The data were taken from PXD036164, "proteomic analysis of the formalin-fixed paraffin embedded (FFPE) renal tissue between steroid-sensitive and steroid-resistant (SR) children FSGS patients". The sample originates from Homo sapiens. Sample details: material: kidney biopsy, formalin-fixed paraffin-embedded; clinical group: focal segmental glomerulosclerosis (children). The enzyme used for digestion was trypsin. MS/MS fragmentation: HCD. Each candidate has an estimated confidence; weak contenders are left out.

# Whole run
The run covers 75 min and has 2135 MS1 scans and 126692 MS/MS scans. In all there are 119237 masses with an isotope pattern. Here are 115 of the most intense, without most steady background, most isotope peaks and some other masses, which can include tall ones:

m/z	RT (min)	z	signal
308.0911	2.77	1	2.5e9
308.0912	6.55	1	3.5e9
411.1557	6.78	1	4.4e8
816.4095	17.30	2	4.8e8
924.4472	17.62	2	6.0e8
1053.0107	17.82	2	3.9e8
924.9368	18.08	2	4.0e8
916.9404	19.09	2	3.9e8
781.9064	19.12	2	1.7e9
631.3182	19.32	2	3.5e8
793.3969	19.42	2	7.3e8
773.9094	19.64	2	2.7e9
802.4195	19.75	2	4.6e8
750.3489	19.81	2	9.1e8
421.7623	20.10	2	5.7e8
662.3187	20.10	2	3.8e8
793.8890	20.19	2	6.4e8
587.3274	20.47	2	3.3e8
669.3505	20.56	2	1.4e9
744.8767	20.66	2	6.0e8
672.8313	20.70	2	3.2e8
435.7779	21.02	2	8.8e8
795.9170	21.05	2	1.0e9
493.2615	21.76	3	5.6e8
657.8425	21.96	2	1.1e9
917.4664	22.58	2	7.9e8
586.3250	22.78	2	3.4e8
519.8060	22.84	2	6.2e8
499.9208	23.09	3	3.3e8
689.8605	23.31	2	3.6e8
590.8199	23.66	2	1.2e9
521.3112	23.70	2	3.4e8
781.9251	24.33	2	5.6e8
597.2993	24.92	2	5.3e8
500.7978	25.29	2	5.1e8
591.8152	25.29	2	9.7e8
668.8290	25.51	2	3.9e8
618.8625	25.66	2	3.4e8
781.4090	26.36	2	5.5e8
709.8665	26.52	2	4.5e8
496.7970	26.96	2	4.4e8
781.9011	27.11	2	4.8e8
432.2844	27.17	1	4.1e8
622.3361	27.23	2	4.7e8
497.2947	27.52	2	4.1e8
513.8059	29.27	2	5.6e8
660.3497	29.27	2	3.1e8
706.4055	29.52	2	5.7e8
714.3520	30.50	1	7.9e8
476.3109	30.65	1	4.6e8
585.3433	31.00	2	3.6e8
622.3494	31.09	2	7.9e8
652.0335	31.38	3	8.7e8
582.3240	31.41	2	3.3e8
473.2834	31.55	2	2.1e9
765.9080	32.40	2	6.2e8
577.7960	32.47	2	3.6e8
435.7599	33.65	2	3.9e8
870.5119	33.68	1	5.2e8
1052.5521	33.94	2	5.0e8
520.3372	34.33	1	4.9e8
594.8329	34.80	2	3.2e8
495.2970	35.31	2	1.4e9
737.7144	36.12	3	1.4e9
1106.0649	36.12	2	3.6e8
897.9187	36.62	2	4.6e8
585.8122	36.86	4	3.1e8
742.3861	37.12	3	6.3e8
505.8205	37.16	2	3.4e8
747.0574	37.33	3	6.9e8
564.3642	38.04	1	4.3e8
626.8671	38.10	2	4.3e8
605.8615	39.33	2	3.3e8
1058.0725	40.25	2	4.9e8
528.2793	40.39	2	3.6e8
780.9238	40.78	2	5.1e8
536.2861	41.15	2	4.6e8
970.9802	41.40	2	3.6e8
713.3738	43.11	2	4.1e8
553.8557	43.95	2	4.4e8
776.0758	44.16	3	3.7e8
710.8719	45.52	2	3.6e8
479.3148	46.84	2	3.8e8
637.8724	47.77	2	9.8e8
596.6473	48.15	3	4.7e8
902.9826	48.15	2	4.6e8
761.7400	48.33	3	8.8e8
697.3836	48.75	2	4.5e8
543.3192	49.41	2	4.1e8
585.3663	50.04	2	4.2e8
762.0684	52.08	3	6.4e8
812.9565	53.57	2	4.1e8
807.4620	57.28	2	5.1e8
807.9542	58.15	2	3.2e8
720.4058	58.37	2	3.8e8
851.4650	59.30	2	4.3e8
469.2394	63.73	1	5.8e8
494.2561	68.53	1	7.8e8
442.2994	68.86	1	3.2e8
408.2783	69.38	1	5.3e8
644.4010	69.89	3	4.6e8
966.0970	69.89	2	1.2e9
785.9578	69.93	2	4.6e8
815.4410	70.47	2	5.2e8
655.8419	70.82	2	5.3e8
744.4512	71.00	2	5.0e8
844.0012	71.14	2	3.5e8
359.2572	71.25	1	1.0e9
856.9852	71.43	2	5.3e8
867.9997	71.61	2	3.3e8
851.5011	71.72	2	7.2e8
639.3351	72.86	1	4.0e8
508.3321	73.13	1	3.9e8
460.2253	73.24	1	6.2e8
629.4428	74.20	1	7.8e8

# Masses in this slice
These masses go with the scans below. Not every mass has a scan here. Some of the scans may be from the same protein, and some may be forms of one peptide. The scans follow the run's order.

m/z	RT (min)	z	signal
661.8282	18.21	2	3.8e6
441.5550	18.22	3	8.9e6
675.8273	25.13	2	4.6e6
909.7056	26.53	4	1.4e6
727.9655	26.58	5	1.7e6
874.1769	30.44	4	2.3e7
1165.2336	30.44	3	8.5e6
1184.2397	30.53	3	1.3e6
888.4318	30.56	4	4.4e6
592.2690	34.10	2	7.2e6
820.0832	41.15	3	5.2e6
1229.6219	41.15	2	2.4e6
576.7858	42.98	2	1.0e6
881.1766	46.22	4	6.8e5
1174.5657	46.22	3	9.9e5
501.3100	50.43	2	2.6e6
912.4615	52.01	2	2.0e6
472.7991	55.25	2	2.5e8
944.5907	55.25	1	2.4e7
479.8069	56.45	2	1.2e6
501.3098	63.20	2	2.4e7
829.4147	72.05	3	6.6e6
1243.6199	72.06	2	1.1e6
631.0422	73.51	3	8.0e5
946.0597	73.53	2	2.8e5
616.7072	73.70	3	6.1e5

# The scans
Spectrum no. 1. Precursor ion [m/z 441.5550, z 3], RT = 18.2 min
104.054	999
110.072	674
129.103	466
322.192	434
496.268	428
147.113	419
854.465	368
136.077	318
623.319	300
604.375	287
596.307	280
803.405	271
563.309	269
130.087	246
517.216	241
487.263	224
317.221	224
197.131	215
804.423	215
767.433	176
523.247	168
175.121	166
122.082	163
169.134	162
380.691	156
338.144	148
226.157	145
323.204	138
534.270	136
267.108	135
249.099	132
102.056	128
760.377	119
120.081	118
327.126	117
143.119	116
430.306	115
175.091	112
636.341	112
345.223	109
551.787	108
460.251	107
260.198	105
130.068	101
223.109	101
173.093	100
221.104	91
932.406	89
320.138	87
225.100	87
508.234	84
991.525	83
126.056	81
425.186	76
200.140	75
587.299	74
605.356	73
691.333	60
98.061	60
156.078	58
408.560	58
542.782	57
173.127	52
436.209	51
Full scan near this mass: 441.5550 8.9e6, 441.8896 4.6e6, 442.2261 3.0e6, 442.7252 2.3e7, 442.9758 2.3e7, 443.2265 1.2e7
Assigned peaks: [(102.056, "immonium E"), (104.054, "immonium M"), (110.072, "immonium H"), (129.103, "y1-H2O"), (130.087, "y1-NH3"), (136.077, "immonium Y"), (147.113, "y1"), (175.091, "a2"), (225.100, "int. HS"), (249.099, "int. EH-H2O"), (260.198, "y2"), (267.108, "int. EH"), (317.221, "y3"), (430.306, "y4"), (487.263, "y9-H2O++"), (496.268, "y9++"), (551.787, "y10-H2O++"), (587.299, "y11-H2O++"), (596.307, "y11++"), (604.375, "y6"), (767.433, "y7"), (854.465, "y8"), (991.525, "y9")]
Interpretation: MAEHSYSSLGLK
How sure: 0.99
From: Acyl-coenzyme A synthetase ACSM2B, mitochondrial (ACSM2B, Q68CK6) (or a close relative)

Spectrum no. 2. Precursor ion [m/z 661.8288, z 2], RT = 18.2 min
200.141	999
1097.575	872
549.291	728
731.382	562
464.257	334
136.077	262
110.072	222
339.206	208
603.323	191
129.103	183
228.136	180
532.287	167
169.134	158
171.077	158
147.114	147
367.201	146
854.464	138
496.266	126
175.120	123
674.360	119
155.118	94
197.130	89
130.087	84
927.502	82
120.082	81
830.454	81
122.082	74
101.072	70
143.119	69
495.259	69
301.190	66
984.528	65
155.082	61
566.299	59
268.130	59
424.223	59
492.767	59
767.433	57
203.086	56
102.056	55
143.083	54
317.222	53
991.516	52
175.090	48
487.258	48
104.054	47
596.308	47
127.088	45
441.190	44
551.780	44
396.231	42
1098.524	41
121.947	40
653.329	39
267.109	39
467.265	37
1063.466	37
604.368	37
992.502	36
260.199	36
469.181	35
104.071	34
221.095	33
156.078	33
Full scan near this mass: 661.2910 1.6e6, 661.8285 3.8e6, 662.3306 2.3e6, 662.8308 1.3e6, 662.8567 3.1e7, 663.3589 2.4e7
The same neutral mass as scan 1, in a different charge state and at about the same time. Recurring here: that scan's y2, y3, y6, y7, y8, y9, y9++ and y11++.
Assigned peaks: [(102.056, "immonium E"), (104.054, "immonium M"), (110.072, "immonium H"), (129.103, "y1-H2O"), (130.087, "y1-NH3"), (136.077, "immonium Y"), (147.114, "y1"), (175.090, "a2"), (203.086, "b2"), (260.199, "y2"), (317.222, "y3"), (441.190, "a4"), (469.181, "b4"), (487.258, "y9-H2O++"), (496.266, "y9++"), (551.780, "y10-H2O++"), (596.308, "y11++"), (604.368, "y6"), (767.433, "y7"), (854.464, "y8"), (991.516, "y9"), (1063.466, "b10")]
Interpretation: MAEHSYSSLGLK
How sure: 0.99
From: Acyl-coenzyme A synthetase ACSM2B, mitochondrial (ACSM2B, Q68CK6) (or a close relative)

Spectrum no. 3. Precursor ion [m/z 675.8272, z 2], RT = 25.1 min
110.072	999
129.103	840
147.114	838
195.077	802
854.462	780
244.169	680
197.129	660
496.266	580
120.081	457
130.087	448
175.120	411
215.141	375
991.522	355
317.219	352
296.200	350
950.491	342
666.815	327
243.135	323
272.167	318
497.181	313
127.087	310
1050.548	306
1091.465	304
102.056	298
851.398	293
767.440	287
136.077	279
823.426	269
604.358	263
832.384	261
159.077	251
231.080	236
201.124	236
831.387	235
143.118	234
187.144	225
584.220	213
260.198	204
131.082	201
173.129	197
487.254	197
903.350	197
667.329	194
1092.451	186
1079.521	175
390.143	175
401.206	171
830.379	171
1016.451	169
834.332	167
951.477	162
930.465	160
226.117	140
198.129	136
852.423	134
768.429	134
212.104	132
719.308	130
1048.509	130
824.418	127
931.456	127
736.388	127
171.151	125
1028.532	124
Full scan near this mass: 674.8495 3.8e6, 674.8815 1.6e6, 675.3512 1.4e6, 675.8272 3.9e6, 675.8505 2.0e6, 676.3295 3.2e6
Relative to scan 1, this peptide measures about 28.00 Da heavier. The peaks in common include scan 1's y1, y2, y3, y7, y8, y9 and y9++.
Assigned peaks: [(102.056, "immonium E"), (110.072, "immonium H"), (129.103, "y1-H2O"), (130.087, "y1-NH3"), (136.077, "immonium Y"), (147.114, "y1"), (231.080, "b2"), (260.198, "y2"), (317.219, "y3"), (487.254, "y9-H2O++"), (496.266, "y9++"), (497.181, "b4"), (584.220, "b5"), (604.358, "y6"), (666.815, "precursor-H2O++"), (767.440, "y7"), (854.462, "y8"), (991.522, "y9"), (1091.465, "b10")]
Interpretation: [Formyl]-MAEHSYSSLGLK
How sure: 0.80
From: Acyl-coenzyme A synthetase ACSM2B, mitochondrial (ACSM2B, Q68CK6) (or a close relative), if the peptide is right

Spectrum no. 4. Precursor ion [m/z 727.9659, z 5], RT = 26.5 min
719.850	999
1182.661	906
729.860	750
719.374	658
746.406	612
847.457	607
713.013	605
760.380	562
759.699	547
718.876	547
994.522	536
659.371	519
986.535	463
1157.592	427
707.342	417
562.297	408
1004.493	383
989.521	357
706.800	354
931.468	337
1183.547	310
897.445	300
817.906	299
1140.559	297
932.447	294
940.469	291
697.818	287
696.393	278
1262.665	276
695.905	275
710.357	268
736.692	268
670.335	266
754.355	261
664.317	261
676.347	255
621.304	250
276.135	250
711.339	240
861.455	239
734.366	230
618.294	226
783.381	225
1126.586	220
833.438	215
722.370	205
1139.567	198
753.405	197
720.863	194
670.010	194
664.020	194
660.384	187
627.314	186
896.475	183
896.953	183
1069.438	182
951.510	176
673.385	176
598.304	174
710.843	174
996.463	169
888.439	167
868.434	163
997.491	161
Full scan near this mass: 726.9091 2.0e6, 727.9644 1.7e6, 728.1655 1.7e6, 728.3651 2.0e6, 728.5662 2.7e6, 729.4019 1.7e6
Assigned peaks: [(598.304, "b16+++"), (627.314, "b17+++"), (659.371, "y7"), (713.013, "b19+++"), (736.692, "b20+++"), (746.406, "y8"), (753.405, "b7-NH3"), (817.906, "b14++"), (847.457, "y9"), (868.434, "b15++"), (888.439, "b16-NH3++"), (896.953, "b16++"), (931.468, "b17-H2O++"), (940.469, "b17++"), (994.522, "y10"), (1004.493, "b18++"), (1139.567, "y11-H2O"), (1140.559, "y11-NH3"), (1157.592, "y11"), (1183.547, "b22++")]
Interpretation: K[Methyl]LLNEASTTHHC[Carbamidomethyl]VETGSQEASAIYFTSGTSGLPK
How sure: 0.20
Runners-up: KLLNE[Methyl]ASTTHHC[Carbamidomethyl]VETGSQEASAIYFTSGTSGLPK, probability 0.05; KLLNEASTTHHC[Carbamidomethyl]VE[Methyl]TGSQEASAIYFTSGTSGLPK, probability 0.05
Same sequence; the site is what is uncertain.
From: Acyl-coenzyme A synthetase ACSM2B, mitochondrial (ACSM2B, Q68CK6) (or a close relative), if the peptide is right

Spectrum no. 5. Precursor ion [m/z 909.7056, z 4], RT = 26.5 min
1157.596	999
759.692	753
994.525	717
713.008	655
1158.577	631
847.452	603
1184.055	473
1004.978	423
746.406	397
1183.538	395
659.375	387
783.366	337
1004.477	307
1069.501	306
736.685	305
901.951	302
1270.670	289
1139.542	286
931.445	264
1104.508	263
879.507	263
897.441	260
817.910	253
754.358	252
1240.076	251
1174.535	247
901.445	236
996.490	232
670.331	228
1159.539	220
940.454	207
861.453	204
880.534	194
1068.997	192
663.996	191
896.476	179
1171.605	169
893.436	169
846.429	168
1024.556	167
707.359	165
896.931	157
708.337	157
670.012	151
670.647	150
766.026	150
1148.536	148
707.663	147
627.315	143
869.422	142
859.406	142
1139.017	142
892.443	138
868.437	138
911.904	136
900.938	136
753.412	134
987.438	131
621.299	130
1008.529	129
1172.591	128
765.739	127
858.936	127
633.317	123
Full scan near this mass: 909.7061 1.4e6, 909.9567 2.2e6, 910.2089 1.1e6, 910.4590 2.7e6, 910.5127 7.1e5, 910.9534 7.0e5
Assigned peaks: [(627.315, "b17+++"), (659.375, "y7"), (713.008, "b19+++"), (736.685, "b20+++"), (746.406, "y8"), (753.412, "b7-NH3"), (817.910, "b14++"), (847.452, "y9"), (859.406, "b15-H2O++"), (868.437, "b15++"), (896.931, "b16++"), (897.441, "b16++ iso1"), (931.445, "b17-H2O++"), (940.454, "b17++"), (994.525, "y10"), (1004.477, "b18++"), (1004.978, "b18++ iso1"), (1068.997, "b19++"), (1069.501, "b19++ iso1"), (1104.508, "b20++"), (1139.017, "b21-H2O++"), (1139.542, "b21-NH3++"), (1157.596, "y11"), (1174.535, "b22-H2O++"), (1183.538, "b22++"), (1240.076, "b23++"), (1270.670, "y12")]
Interpretation: K[Methyl]LLNEASTTHHC[Carbamidomethyl]VETGSQEASAIYFTSGTSGLPK
How sure: 0.20
Runners-up: KLLNE[Methyl]ASTTHHC[Carbamidomethyl]VETGSQEASAIYFTSGTSGLPK, probability 0.10; KLLNEASTTHHC[Carbamidomethyl]VE[Methyl]TGSQEASAIYFTSGTSGLPK, probability 0.05
Same sequence; the site is what is uncertain.
From: Acyl-coenzyme A synthetase ACSM2B, mitochondrial (ACSM2B, Q68CK6) (or a close relative), if the peptide is right

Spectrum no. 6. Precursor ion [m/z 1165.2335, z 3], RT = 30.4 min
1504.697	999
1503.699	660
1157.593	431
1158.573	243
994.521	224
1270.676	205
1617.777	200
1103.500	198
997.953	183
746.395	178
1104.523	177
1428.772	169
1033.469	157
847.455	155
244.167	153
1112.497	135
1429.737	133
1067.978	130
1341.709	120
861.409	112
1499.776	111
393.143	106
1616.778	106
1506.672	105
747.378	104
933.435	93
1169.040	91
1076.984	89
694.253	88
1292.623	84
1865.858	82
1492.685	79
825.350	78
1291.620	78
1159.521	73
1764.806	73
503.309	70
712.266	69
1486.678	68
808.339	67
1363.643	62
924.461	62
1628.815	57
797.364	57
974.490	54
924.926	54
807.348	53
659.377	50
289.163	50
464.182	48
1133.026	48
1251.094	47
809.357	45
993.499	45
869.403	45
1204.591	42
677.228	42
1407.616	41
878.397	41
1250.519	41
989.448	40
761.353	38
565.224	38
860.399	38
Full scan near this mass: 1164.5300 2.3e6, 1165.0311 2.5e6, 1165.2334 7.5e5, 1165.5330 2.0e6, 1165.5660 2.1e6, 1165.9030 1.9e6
Assigned peaks: [(244.167, "y2"), (659.377, "y7"), (746.395, "y8"), (797.364, "b14++"), (847.455, "y9"), (860.399, "b16-H2O++"), (869.403, "b16++"), (924.926, "b17-NH3++"), (933.435, "b17++"), (989.448, "b18-NH3++"), (994.521, "y10"), (997.953, "b18++"), (1033.469, "b19++"), (1067.978, "b20-H2O++"), (1076.984, "b20++"), (1103.500, "b21-H2O++"), (1104.523, "b10"), (1112.497, "b21++"), (1157.593, "y11"), (1169.040, "b22++"), (1270.676, "y12"), (1341.709, "y13"), (1363.643, "b12"), (1492.685, "b13"), (1499.776, "y15"), (1503.699, "y29-H2O++"), (1616.778, "b31-H2O++"), (1628.815, "y16"), (1865.858, "b17")]
Interpretation: LLNEASTTHHC[Carbamidomethyl]VETGSQEASAIYFTSGTSGLPK
How sure: 0.99
From: Acyl-coenzyme A synthetase ACSM2B, mitochondrial (ACSM2B, Q68CK6) (or a close relative)
Probable second peptide in the scan: NDYATM[Oxidation]LPDSTEIDQDTINR [z=2] - y2 289.163, b3 393.143, b4 464.182, b5 565.224, b6 712.266, b7 825.350, y7 861.409, y8 974.490, y10 1204.591, y11 1291.620

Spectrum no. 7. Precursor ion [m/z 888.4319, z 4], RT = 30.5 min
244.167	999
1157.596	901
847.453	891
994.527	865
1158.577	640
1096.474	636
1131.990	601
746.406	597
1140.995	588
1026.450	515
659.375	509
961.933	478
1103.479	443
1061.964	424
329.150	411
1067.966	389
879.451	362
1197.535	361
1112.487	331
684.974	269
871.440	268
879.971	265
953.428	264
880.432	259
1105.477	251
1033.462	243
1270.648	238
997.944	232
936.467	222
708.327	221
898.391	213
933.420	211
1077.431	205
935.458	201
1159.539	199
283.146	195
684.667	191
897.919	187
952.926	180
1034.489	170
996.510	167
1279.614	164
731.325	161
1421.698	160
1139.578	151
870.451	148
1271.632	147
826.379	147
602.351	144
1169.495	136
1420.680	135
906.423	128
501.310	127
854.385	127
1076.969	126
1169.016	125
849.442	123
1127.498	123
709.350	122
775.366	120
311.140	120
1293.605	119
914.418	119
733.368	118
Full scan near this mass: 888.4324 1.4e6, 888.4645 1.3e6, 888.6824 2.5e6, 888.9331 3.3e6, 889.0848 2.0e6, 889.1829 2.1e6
Assigned peaks: [(244.167, "y2"), (283.146, "int. YF-CO"), (311.140, "int. YF"), (501.310, "y5"), (602.351, "y6"), (659.375, "y7"), (708.327, "b19+++"), (746.406, "y8"), (775.366, "b13++"), (847.453, "y9"), (854.385, "b15++"), (897.919, "b16++"), (952.926, "b17-H2O++"), (953.428, "b17-NH3++"), (961.933, "b17++"), (994.527, "y10"), (1026.450, "b18++"), (1061.964, "b19++"), (1096.474, "b20-H2O++"), (1105.477, "b20++"), (1131.990, "b21-H2O++"), (1139.578, "y11-H2O"), (1140.995, "b21++"), (1157.596, "y11"), (1197.535, "b22++"), (1270.648, "y12"), (1420.680, "b12")]
Interpretation: LLNEASTTH[Carbamidomethyl]HC[Carbamidomethyl]VETGSQEASAIYFTSGTSGLPK
How sure: 0.30
Runners-up: LLNEASTTHH[Carbamidomethyl]C[Carbamidomethyl]VETGSQEASAIYFTSGTSGLPK, probability 0.30
Same sequence; the site is what is uncertain.
From: Acyl-coenzyme A synthetase ACSM2B, mitochondrial (ACSM2B, Q68CK6) (or a close relative), if the peptide is right

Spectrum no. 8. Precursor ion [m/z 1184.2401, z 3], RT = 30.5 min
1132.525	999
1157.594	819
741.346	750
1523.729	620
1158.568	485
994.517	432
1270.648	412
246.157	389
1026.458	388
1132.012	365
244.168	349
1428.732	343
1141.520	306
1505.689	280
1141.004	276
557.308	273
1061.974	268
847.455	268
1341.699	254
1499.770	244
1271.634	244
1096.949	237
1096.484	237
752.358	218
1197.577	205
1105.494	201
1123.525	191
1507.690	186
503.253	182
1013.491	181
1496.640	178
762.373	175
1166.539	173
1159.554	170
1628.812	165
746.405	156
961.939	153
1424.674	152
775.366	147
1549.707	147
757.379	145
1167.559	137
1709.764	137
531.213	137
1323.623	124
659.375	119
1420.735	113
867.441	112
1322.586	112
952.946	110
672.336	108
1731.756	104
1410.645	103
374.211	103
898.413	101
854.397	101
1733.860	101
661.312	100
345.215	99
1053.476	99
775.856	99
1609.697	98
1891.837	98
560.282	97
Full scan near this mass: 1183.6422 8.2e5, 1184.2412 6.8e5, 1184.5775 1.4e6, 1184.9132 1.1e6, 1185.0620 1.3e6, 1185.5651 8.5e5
Assigned peaks: [(244.168, "y2"), (659.375, "y7"), (661.312, "b11++"), (746.405, "y8"), (775.366, "b13++"), (847.455, "y9"), (854.397, "b15++"), (952.946, "b17-H2O++"), (961.939, "b17++"), (994.517, "y10"), (1026.458, "b18++"), (1053.476, "b19-NH3++"), (1061.974, "b19++"), (1096.484, "b20-H2O++"), (1105.494, "b20++"), (1132.012, "b21-H2O++"), (1141.004, "b21++"), (1157.594, "y11"), (1270.648, "y12"), (1341.699, "y13"), (1428.732, "y14"), (1499.770, "y15"), (1505.689, "y28++"), (1549.707, "b13"), (1628.812, "y16")]
Interpretation: LLNEASTTHH[Carbamidomethyl]C[Carbamidomethyl]VETGSQEASAIYFTSGTSGLPK
How sure: 0.20
Runners-up: LLNEASTTH[Carbamidomethyl]HC[Carbamidomethyl]VETGSQEASAIYFTSGTSGLPK, probability 0.20
Same sequence; the site is what is uncertain.
From: Acyl-coenzyme A synthetase ACSM2B, mitochondrial (ACSM2B, Q68CK6) (or a close relative), if the peptide is right

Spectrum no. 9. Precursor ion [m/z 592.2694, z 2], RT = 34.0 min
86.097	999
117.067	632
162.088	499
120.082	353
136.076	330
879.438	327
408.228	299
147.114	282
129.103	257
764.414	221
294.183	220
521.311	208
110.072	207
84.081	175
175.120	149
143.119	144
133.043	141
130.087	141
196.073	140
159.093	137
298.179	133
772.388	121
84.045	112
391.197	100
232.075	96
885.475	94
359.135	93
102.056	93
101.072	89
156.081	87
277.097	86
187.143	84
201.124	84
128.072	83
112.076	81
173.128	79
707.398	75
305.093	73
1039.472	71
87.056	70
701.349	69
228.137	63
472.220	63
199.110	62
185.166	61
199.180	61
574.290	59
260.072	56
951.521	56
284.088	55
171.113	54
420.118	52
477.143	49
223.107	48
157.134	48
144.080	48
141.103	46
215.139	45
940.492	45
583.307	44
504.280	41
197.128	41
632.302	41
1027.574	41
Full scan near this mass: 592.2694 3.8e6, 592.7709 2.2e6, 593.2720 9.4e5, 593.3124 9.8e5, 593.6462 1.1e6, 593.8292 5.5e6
Assigned peaks: [(84.081, "immonium K-NH3"), (86.097, "immonium L/I"), (87.056, "immonium N"), (117.067, "a1"), (120.082, "immonium F"), (129.103, "y1-H2O"), (130.087, "y1-NH3"), (133.043, "immonium C(cam)"), (147.114, "y1"), (159.093, "immonium W"), (228.137, "int. LN"), (277.097, "a2"), (294.183, "y2"), (305.093, "b2"), (359.135, "int. DGW"), (391.197, "y3-NH3"), (408.228, "y3"), (420.118, "b3"), (472.220, "int. DGWL"), (477.143, "b4"), (504.280, "y4-NH3"), (521.311, "y4"), (707.398, "y5"), (764.414, "y6"), (879.438, "y7"), (1039.472, "y8")]
Interpretation: [Carbamidomethyl]-SC[Carbamidomethyl]DGWLNFK
How sure: 0.90
From: Acyl-coenzyme A synthetase ACSM2B, mitochondrial (ACSM2B, Q68CK6) (or a close relative)

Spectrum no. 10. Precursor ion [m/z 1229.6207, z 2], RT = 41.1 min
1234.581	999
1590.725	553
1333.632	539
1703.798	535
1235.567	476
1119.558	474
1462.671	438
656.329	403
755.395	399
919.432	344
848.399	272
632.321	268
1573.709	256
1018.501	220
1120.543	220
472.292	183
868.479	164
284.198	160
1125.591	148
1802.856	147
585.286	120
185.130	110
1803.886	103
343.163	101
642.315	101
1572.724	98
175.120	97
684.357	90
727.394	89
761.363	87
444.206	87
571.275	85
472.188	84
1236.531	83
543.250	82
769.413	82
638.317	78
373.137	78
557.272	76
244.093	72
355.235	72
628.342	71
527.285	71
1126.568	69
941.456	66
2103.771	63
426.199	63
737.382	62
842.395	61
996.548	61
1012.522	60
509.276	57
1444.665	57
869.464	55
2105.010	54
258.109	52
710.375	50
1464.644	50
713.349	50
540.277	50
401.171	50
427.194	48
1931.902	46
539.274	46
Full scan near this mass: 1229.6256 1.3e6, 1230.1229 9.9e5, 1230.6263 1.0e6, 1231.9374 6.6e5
Assigned peaks: [(175.120, "y1"), (185.130, "b2"), (244.093, "int. AGD"), (258.109, "int. QE"), (284.198, "b3"), (343.163, "int. VAGD"), (355.235, "b4"), (373.137, "int. AGDE"), (401.171, "int. GDEV"), (472.292, "y4"), (509.276, "b6-H2O"), (527.285, "b6"), (632.321, "y5"), (638.317, "b7-H2O"), (656.329, "b7"), (737.382, "b8-H2O"), (755.395, "b8"), (761.363, "y6"), (848.399, "y7"), (868.479, "b9"), (919.432, "y8"), (996.548, "b10"), (1018.501, "y9"), (1119.558, "y10"), (1125.591, "b11"), (1234.581, "y11"), (1333.632, "y12"), (1444.665, "y13-H2O"), (1462.671, "y13"), (1572.724, "y14-H2O"), (1573.709, "y14-NH3"), (1590.725, "y14")]
Interpretation: AIVAGDEVIQEVDTVASEC[Carbamidomethyl]PSLR
How sure: 0.99
From: Acyl-coenzyme A synthetase ACSM2B, mitochondrial (ACSM2B, Q68CK6) (or a close relative)

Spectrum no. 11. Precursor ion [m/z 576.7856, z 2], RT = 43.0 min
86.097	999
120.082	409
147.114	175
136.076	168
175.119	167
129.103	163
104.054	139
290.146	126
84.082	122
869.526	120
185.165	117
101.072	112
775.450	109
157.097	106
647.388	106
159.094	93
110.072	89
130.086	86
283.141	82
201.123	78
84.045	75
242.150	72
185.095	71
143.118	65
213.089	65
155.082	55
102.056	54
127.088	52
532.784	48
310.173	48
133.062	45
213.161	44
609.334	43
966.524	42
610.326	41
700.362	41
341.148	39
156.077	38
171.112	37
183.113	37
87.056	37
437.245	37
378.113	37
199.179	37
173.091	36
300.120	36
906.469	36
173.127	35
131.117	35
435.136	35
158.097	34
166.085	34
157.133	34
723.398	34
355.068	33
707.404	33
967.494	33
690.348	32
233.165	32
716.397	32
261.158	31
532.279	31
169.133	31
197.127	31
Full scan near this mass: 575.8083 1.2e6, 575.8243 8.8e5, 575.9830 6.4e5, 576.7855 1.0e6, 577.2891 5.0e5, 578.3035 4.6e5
Assigned peaks: [(86.097, "immonium L/I"), (104.054, "immonium M"), (136.076, "immonium Y"), (175.119, "y1"), (378.113, "b3"), (435.136, "b4"), (437.245, "y3"), (647.388, "y5"), (775.450, "y7"), (906.469, "y8")]
Interpretation: [Formyl]-SMMGAPIVYR
How sure: 0.40
From: Acyl-coenzyme A synthetase ACSM2B, mitochondrial (ACSM2B, Q68CK6) (or a close relative), if the peptide is right

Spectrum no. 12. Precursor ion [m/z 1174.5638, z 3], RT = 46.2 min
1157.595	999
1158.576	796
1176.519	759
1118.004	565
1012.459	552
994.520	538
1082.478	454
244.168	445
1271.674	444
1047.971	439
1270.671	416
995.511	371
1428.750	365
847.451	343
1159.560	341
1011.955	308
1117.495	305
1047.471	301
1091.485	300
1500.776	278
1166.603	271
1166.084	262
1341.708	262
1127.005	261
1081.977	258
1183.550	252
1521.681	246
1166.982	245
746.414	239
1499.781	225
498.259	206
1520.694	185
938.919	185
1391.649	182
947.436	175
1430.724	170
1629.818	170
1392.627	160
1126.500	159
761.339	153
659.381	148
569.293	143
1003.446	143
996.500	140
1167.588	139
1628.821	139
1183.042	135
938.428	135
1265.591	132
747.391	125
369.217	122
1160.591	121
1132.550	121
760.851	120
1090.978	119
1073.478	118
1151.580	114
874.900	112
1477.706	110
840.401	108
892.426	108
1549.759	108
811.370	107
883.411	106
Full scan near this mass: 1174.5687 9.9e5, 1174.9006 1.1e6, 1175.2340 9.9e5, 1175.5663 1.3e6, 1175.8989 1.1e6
Compared with scan 6, this peptide measures about 27.99 Da heavier. The peaks in common include scan 6's y7, y9, y10, y11, y12, y13, y15 and y16. Moved by the same mass, divided by the ion's charge: that scan's b12 to 1391.649, b13 to 1520.694, b14++ to 811.370, b16++ to 883.411, b17++ to 947.436.
Assigned peaks: [(244.168, "y2"), (369.217, "b3"), (498.259, "b4"), (569.293, "b5"), (659.381, "y7"), (746.414, "y8"), (760.851, "b13++"), (811.370, "b14++"), (840.401, "b8-H2O"), (847.451, "y9"), (874.900, "b16-NH3++"), (883.411, "b16++"), (938.428, "b17-H2O++"), (938.919, "b17-NH3++"), (947.436, "b17++"), (994.520, "y10"), (1003.446, "b18-NH3++"), (1011.955, "b18++"), (1012.459, "b18++ iso1"), (1047.471, "b19++"), (1047.971, "b19++ iso1"), (1081.977, "b20-H2O++"), (1082.478, "b20-NH3++"), (1090.978, "b20++"), (1091.485, "b20++ iso1"), (1117.495, "b21-H2O++"), (1118.004, "b21-NH3++"), (1126.500, "b21++"), (1127.005, "b21++ iso1"), (1132.550, "b10"), (1157.595, "y11"), (1183.042, "b22++"), (1183.550, "b22++ iso1"), (1270.671, "y12"), (1271.674, "y12 iso1"), (1341.708, "y13"), (1391.649, "b12"), (1428.750, "y14"), (1499.781, "y15"), (1500.776, "y15 iso1"), (1520.694, "b13"), (1628.821, "y16"), (1629.818, "y16 iso1")]
Interpretation: [Formyl]-LLNEASTTHHC[Carbamidomethyl]VETGSQEASAIYFTSGTSGLPK
How sure: 0.65
From: Acyl-coenzyme A synthetase ACSM2B, mitochondrial (ACSM2B, Q68CK6) (or a close relative), if the peptide is right

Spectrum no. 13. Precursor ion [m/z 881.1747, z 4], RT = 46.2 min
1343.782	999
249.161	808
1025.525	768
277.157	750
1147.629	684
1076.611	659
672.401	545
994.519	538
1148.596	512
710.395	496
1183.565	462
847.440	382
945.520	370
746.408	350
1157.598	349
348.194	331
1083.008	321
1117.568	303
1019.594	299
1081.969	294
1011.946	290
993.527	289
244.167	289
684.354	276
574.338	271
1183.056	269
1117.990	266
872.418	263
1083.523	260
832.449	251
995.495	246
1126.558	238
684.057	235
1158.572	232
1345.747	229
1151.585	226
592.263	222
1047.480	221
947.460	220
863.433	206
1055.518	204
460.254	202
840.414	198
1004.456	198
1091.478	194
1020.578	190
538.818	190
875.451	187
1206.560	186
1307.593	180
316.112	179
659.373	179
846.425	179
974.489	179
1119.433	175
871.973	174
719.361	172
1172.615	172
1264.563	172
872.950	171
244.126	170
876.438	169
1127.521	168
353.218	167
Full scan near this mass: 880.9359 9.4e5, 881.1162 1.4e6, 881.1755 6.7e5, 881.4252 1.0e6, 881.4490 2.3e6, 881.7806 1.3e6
Assigned peaks: nothing assigned
Interpretation: no confident match

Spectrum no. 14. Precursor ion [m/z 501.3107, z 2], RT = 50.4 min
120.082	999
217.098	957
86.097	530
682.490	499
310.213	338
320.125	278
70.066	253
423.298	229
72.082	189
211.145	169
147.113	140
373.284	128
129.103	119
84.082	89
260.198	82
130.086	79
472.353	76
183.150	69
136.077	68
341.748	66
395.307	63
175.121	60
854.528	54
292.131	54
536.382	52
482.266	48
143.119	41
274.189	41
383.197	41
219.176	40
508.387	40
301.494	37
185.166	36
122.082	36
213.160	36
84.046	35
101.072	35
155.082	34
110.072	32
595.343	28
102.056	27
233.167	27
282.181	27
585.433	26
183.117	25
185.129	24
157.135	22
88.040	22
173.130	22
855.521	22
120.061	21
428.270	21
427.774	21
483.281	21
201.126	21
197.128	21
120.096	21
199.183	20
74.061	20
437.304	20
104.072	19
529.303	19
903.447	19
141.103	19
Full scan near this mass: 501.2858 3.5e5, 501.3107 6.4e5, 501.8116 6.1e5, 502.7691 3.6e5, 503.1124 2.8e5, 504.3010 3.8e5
Assigned peaks: [(70.066, "immonium P"), (72.082, "immonium V"), (84.082, "immonium K-NH3"), (86.097, "immonium L/I"), (120.082, "immonium F"), (129.103, "y1-H2O"), (130.086, "y1-NH3"), (147.113, "y1"), (183.150, "int. PL-CO"), (185.166, "int. LV-CO"), (211.145, "int. PL"), (213.160, "int. LV"), (260.198, "y2"), (292.131, "a2"), (310.213, "int. PLV"), (320.125, "b2"), (341.748, "y6++"), (373.284, "y3"), (383.197, "int. D[Carbamidomethyl]PL"), (423.298, "int. PLVI"), (427.774, "y7++"), (472.353, "y4"), (482.266, "int. D[Carbamidomethyl]PLV"), (536.382, "int. PLVIL"), (585.433, "y5"), (682.490, "y6"), (854.528, "y7")]
Interpretation: FD[Carbamidomethyl]PLVILK
How sure: 0.70
Runners-up: [Carbamidomethyl]-FDPLVILK, probability 0.15
Same sequence; the site is what is uncertain.
From: Acyl-coenzyme A synthetase ACSM2B, mitochondrial (ACSM2B, Q68CK6) (or a close relative)

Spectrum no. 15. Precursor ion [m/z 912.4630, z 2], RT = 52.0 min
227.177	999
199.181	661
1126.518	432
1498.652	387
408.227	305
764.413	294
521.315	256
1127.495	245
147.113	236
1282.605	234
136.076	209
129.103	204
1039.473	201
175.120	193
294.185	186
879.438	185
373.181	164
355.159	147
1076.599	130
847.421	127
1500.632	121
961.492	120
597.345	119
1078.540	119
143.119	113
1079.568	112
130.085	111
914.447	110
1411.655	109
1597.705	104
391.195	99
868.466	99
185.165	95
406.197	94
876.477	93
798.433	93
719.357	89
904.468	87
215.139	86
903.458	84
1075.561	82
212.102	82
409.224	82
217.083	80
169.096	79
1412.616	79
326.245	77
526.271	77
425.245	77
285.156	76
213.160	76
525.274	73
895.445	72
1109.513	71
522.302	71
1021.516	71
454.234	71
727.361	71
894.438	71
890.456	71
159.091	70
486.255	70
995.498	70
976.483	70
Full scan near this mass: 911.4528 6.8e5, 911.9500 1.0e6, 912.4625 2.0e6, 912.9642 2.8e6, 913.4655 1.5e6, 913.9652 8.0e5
Compared with scan 9, the neutral mass is about 640.39 Da heavier. Recurring here: that scan's y1, y2, y3, y4, y6, y7 and y8.
Assigned peaks: [(129.103, "y1-H2O"), (130.085, "y1-NH3"), (147.113, "y1"), (159.091, "immonium W"), (185.165, "int. LV-CO"), (199.181, "a2"), (213.160, "int. LV"), (217.083, "int. SE"), (227.177, "b2"), (294.185, "y2"), (326.245, "b3"), (391.195, "y3-NH3"), (408.227, "y3"), (521.315, "y4"), (764.413, "y6"), (879.438, "y7"), (903.458, "precursor-H2O++"), (1039.473, "y8"), (1126.518, "y9"), (1282.605, "y10"), (1411.655, "y11"), (1498.652, "y12"), (1597.705, "y13")]
Interpretation: LLVSEK[Formyl]SC[Carbamidomethyl]DGWLNFK
How sure: 0.90
From: Acyl-coenzyme A synthetase ACSM2B, mitochondrial (ACSM2B, Q68CK6) (or a close relative)

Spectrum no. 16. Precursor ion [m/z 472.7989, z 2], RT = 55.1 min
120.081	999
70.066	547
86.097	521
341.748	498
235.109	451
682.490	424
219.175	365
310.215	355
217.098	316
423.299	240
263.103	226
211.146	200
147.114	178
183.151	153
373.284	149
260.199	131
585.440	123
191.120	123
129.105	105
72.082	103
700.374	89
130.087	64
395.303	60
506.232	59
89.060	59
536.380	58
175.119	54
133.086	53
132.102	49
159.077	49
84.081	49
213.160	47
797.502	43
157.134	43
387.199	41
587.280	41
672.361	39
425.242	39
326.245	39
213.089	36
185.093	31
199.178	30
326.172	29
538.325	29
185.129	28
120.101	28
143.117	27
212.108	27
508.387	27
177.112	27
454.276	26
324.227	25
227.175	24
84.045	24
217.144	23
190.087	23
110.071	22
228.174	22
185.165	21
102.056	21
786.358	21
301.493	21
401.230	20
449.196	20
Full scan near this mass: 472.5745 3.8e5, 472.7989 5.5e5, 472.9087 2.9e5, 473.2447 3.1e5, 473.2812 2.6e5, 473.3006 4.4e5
Assigned peaks: [(70.066, "immonium P"), (72.082, "immonium V"), (84.081, "immonium K-NH3"), (86.097, "immonium L/I"), (120.081, "immonium F"), (129.105, "y1-H2O"), (130.087, "y1-NH3"), (147.114, "y1"), (183.151, "int. PL-CO"), (185.093, "int. DP-CO"), (185.165, "int. LV-CO"), (211.146, "int. PL"), (213.089, "int. DP"), (213.160, "int. LV"), (227.175, "int. IL"), (235.109, "a2"), (260.199, "y2"), (263.103, "b2"), (310.215, "int. PLV"), (326.172, "int. DPL"), (326.245, "int. LVI"), (341.748, "y6++"), (373.284, "y3"), (423.299, "int. PLVI"), (425.242, "int. DPLV"), (585.440, "y5"), (682.490, "y6")]
Interpretation: FDPLVILK
How sure: 0.99
From: Acyl-coenzyme A synthetase ACSM2B, mitochondrial (ACSM2B, Q68CK6) (or a close relative)

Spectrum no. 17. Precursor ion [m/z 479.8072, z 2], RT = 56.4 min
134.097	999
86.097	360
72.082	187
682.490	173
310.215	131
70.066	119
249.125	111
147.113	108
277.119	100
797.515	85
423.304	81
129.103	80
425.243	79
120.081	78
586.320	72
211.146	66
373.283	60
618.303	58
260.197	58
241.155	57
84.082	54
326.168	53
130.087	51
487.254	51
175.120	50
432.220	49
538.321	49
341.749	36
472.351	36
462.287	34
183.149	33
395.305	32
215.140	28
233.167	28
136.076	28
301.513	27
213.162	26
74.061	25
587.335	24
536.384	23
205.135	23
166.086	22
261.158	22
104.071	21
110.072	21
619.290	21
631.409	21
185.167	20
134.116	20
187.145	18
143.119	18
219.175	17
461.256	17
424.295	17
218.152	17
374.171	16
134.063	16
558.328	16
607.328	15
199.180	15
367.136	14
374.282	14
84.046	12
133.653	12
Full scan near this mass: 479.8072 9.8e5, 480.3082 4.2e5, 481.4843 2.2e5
Assigned peaks: nothing assigned
Interpretation: no confident match

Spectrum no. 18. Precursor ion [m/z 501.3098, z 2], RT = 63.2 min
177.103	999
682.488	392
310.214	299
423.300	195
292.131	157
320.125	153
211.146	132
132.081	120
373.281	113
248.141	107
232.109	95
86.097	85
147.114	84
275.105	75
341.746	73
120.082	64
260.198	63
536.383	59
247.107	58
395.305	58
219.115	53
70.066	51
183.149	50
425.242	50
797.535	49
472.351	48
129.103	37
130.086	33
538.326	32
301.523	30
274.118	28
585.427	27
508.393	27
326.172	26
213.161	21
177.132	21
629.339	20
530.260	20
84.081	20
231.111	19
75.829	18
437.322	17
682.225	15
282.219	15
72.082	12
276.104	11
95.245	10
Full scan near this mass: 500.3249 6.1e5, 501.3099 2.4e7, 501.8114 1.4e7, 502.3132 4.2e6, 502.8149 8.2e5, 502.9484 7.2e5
Compared with scan 16, this peptide measures about 57.02 Da heavier. Shared peaks include scan 16's y1, y2, y3, y5, y6 and y6++. Moved by the same mass: that scan's b2 to 320.125.
Assigned peaks: [(70.066, "immonium P"), (72.082, "immonium V"), (84.081, "immonium K-NH3"), (86.097, "immonium L/I"), (120.082, "immonium F"), (129.103, "y1-H2O"), (130.086, "y1-NH3"), (147.114, "y1"), (177.103, "a1"), (183.149, "int. PL-CO"), (211.146, "int. PL"), (213.161, "int. LV"), (260.198, "y2"), (292.131, "a2"), (310.214, "int. PLV"), (320.125, "b2"), (326.172, "int. DPL"), (341.746, "y6++"), (373.281, "y3"), (423.300, "int. PLVI"), (425.242, "int. DPLV"), (472.351, "y4"), (530.260, "b4"), (536.383, "int. PLVIL"), (585.427, "y5"), (629.339, "b5"), (682.488, "y6")]
Interpretation: [Carbamidomethyl]-FDPLVILK
How sure: 0.70
From: Acyl-coenzyme A synthetase ACSM2B, mitochondrial (ACSM2B, Q68CK6) (or a close relative), if the peptide is right

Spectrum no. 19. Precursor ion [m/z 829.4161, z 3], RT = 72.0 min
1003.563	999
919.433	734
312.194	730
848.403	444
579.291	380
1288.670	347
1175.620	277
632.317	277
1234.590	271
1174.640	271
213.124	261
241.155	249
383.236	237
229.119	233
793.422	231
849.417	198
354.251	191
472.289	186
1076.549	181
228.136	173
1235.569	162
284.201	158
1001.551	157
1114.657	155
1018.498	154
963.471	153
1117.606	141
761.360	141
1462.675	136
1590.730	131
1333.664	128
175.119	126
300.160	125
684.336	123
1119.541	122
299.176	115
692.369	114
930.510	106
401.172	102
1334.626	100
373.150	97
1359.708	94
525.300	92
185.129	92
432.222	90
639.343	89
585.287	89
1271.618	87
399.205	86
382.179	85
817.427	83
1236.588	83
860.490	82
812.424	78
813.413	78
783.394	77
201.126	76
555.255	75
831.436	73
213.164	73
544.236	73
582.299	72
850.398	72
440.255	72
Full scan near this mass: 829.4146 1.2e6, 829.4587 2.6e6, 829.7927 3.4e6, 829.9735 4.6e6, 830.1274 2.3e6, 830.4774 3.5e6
Against scan 10, this peptide measures about 28.00 Da heavier. The peaks in common include scan 10's y6, y7, y8, y9, y10, y11, y13 and y14. Moved by the same mass: scan 10's b2 to 213.124, b3 to 312.194, b4 to 383.236, b8 to 783.394.
Assigned peaks: [(175.119, "y1"), (185.129, "a2"), (201.126, "int. TV"), (213.124, "b2"), (228.136, "y4-NH3++"), (229.119, "int. EV"), (284.201, "a3"), (312.194, "b3"), (383.236, "b4"), (440.255, "b5"), (472.289, "y4"), (632.317, "y5"), (761.360, "y6"), (783.394, "b8"), (848.403, "y7"), (919.433, "y8"), (1018.498, "y9"), (1119.541, "y10"), (1234.590, "y11"), (1333.664, "y12"), (1462.675, "y13"), (1590.730, "y14")]
Interpretation: [Formyl]-AIVAGDEVIQEVDTVASEC[Carbamidomethyl]PSLR
How sure: 0.85
From: Acyl-coenzyme A synthetase ACSM2B, mitochondrial (ACSM2B, Q68CK6) (or a close relative)

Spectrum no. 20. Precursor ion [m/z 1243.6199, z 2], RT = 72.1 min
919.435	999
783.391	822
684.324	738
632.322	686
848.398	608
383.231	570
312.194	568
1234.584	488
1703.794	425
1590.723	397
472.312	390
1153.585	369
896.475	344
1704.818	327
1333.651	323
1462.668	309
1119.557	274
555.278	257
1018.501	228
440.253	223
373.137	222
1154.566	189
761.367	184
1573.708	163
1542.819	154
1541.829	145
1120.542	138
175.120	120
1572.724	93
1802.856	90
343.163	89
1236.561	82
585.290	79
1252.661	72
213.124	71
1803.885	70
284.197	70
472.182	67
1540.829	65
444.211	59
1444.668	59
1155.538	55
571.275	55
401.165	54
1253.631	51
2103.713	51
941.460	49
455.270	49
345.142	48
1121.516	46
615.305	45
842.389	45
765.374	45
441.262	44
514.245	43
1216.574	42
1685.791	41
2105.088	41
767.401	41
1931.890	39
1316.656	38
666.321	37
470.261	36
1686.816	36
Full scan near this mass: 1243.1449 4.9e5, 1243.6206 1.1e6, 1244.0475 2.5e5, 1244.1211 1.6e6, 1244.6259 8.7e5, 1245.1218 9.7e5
The same neutral mass as scan 19, in a different charge state and at about the same time. Shared peaks include that scan's y5, y6, y7, y8, y9, y10, y11 and y12.
Assigned peaks: [(175.120, "y1"), (213.124, "b2"), (284.197, "a3"), (312.194, "b3"), (343.163, "int. VAGD"), (373.137, "int. AGDE"), (383.231, "b4"), (440.253, "b5"), (455.270, "y4-NH3"), (470.261, "int. EVIQ"), (555.278, "b6"), (632.322, "y5"), (666.321, "b7-H2O"), (684.324, "b7"), (761.367, "y6"), (765.374, "b8-H2O"), (783.391, "b8"), (848.398, "y7"), (896.475, "b9"), (919.435, "y8"), (1018.501, "y9"), (1119.557, "y10"), (1153.585, "b11"), (1216.574, "y11-H2O"), (1234.584, "y11"), (1252.661, "b12"), (1333.651, "y12"), (1444.668, "y13-H2O"), (1572.724, "y14-H2O"), (1573.708, "y14-NH3"), (1686.816, "y15-NH3")]
Interpretation: [Formyl]-AIVAGDEVIQEVDTVASEC[Carbamidomethyl]PSLR
How sure: 0.90
From: Acyl-coenzyme A synthetase ACSM2B, mitochondrial (ACSM2B, Q68CK6) (or a close relative)

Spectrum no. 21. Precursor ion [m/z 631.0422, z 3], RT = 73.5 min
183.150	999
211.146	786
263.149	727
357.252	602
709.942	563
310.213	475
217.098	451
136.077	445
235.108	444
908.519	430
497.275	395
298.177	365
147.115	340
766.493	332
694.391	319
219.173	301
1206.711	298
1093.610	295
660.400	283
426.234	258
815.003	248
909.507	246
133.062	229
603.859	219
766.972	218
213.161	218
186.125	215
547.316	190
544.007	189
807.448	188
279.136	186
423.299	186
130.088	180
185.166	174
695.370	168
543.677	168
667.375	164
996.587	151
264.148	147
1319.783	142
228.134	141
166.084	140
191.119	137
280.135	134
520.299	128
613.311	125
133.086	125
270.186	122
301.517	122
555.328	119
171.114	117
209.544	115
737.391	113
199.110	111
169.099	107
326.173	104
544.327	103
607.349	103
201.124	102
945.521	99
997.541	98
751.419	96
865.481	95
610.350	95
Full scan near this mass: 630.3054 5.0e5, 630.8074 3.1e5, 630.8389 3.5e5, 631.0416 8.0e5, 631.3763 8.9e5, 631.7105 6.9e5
Relative to scan 16, this peptide measures about 946.52 Da heavier. Shared peaks include that scan's y1. Shifted by that mass, divided by the ion's charge: scan 16's y2 to 1206.711 (y10 here), y3 to 1319.783 (y11 here), y6++ to 815.003 (y14++ here).
Assigned peaks: [(130.088, "y1-NH3"), (136.077, "immonium Y"), (147.115, "y1"), (235.108, "a2"), (310.213, "int. PLV"), (326.173, "int. DPL"), (357.252, "y3"), (423.299, "int. PLVI"), (547.316, "y9++"), (603.859, "y10++"), (607.349, "y5"), (660.400, "y11++"), (667.375, "b6-H2O"), (709.942, "y12++"), (807.448, "y7"), (815.003, "y14++"), (908.519, "y8"), (1093.610, "y9"), (1206.711, "y10"), (1319.783, "y11")]
Interpretation: FDPLVILK[Carbamidomethyl]TLSSYPIK
How sure: 0.90
From: Acyl-coenzyme A synthetase ACSM2B, mitochondrial (ACSM2B, Q68CK6) (or a close relative)

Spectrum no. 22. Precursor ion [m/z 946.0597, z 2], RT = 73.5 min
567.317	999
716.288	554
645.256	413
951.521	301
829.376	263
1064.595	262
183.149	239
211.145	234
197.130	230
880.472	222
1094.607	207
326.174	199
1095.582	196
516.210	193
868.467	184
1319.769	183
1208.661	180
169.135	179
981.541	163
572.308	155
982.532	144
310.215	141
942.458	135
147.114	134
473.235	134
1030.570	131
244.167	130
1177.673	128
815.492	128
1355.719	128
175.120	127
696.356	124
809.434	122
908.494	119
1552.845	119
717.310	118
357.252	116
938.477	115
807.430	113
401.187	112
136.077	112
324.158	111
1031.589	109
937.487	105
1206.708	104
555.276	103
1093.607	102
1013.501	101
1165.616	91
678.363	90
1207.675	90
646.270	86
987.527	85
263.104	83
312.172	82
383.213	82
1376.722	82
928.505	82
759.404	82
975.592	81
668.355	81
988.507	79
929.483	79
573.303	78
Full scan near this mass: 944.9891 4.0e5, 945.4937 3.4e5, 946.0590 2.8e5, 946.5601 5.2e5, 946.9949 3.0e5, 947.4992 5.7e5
Assigned peaks: [(136.077, "immonium Y"), (147.114, "y1"), (263.104, "b2"), (357.252, "y3"), (473.235, "b4"), (572.308, "b5"), (759.404, "b13-NH3++"), (908.494, "y8"), (1093.607, "y9"), (1206.708, "y10"), (1319.769, "y11")]
Interpretation: FDPLVILK[Carbamidomethyl]TLSSYPIK
How sure: 0.40
From: Acyl-coenzyme A synthetase ACSM2B, mitochondrial (ACSM2B, Q68CK6) (or a close relative), if the peptide is right

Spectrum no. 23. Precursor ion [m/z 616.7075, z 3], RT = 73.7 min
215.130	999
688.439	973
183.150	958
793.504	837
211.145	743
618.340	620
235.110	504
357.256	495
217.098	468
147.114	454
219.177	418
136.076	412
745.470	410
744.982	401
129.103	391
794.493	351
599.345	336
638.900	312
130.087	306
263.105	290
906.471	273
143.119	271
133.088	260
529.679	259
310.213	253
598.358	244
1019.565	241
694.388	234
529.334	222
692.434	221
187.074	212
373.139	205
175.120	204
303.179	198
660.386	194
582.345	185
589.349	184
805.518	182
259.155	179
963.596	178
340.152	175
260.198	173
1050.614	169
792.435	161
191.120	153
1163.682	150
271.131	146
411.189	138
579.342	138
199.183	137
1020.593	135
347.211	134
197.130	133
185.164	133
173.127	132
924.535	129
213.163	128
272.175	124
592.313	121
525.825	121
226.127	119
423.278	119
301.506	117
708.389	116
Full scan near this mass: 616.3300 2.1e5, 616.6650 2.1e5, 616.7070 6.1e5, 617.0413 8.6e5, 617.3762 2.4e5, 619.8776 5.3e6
Against scan 21, the neutral mass is about 43.00 Da lighter. Recurring here: scan 21's y1 and y3. Shifted by that mass, divided by the ion's charge: scan 21's y9 to 1050.614, y9++ to 525.825, y10++ to 582.345, y11++ to 638.900, y12++ to 688.439.
Assigned peaks: [(129.103, "y1-H2O"), (130.087, "y1-NH3"), (136.076, "immonium Y"), (147.114, "y1"), (235.110, "a2"), (260.198, "y2"), (263.105, "b2"), (310.213, "int. PLV"), (357.256, "y3"), (525.825, "y9++"), (582.345, "y10++"), (589.349, "y5-H2O"), (638.900, "y11++"), (688.439, "y12++"), (694.388, "y6"), (744.982, "y13++"), (793.504, "y14++"), (1050.614, "y9")]
Interpretation: FDPLVILK[Methyl]TLSSYPIK
How sure: 0.80
From: Acyl-coenzyme A synthetase ACSM2B, mitochondrial (ACSM2B, Q68CK6) (or a close relative), if the peptide is right

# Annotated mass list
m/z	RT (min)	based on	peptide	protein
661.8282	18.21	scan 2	MAEHSYSSLGLK	ACSM2B (or a close relative)
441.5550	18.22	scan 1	MAEHSYSSLGLK	ACSM2B (or a close relative)
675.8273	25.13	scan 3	[Formyl]-MAEHSYSSLGLK (uncertain)	ACSM2B (or a close relative), if the peptide is right
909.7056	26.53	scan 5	K[Methyl]LLNEASTTHHC[Carbamidomethyl]VETGSQEASAIYFTSGTSGLPK (only a guess)	ACSM2B (or a close relative), if the peptide is right
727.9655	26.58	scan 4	K[Methyl]LLNEASTTHHC[Carbamidomethyl]VETGSQEASAIYFTSGTSGLPK (only a guess)	ACSM2B (or a close relative), if the peptide is right
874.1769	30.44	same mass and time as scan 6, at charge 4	LLNEASTTHHC[Carbamidomethyl]VETGSQEASAIYFTSGTSGLPK	ACSM2B (or a close relative)
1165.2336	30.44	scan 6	LLNEASTTHHC[Carbamidomethyl]VETGSQEASAIYFTSGTSGLPK	ACSM2B (or a close relative)
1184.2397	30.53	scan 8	LLNEASTTHH[Carbamidomethyl]C[Carbamidomethyl]VETGSQEASAIYFTSGTSGLPK (only a guess)	ACSM2B (or a close relative), if the peptide is right
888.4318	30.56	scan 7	LLNEASTTH[Carbamidomethyl]HC[Carbamidomethyl]VETGSQEASAIYFTSGTSGLPK (only a guess)	ACSM2B (or a close relative), if the peptide is right
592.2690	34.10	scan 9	[Carbamidomethyl]-SC[Carbamidomethyl]DGWLNFK	ACSM2B (or a close relative)
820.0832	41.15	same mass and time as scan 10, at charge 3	AIVAGDEVIQEVDTVASEC[Carbamidomethyl]PSLR	ACSM2B (or a close relative)
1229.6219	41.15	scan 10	AIVAGDEVIQEVDTVASEC[Carbamidomethyl]PSLR	ACSM2B (or a close relative)
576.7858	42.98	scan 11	[Formyl]-SMMGAPIVYR (only a guess)	ACSM2B (or a close relative), if the peptide is right
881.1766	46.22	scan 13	unknown	-
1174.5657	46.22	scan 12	[Formyl]-LLNEASTTHHC[Carbamidomethyl]VETGSQEASAIYFTSGTSGLPK (uncertain)	ACSM2B (or a close relative), if the peptide is right
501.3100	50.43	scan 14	FD[Carbamidomethyl]PLVILK (site uncertain)	ACSM2B (or a close relative)
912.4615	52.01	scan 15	LLVSEK[Formyl]SC[Carbamidomethyl]DGWLNFK	ACSM2B (or a close relative)
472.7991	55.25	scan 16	FDPLVILK	ACSM2B (or a close relative)
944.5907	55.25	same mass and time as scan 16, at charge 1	FDPLVILK	ACSM2B (or a close relative)
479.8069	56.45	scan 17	unknown	-
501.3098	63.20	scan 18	[Carbamidomethyl]-FDPLVILK (uncertain)	ACSM2B (or a close relative), if the peptide is right
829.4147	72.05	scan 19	[Formyl]-AIVAGDEVIQEVDTVASEC[Carbamidomethyl]PSLR	ACSM2B (or a close relative)
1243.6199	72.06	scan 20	[Formyl]-AIVAGDEVIQEVDTVASEC[Carbamidomethyl]PSLR	ACSM2B (or a close relative)
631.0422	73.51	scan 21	FDPLVILK[Carbamidomethyl]TLSSYPIK	ACSM2B (or a close relative)
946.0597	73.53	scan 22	FDPLVILK[Carbamidomethyl]TLSSYPIK (only a guess)	ACSM2B (or a close relative), if the peptide is right
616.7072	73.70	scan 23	FDPLVILK[Methyl]TLSSYPIK (uncertain)	ACSM2B (or a close relative), if the peptide is right

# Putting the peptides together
- Scans 1, 2, 6, 9, 10, 14, 15, 16, 19, 20 and 21: 7 peptides of Acyl-coenzyme A synthetase ACSM2B, mitochondrial (ACSM2B, Q68CK6). These scans cover residues 156-178, 181-195, 197-241 and 291-306 of its 577 residues. Each could also come from a close relative. Scans 3, 4, 5, 7, 8, 11, 12, 18, 22 and 23 may belong here too.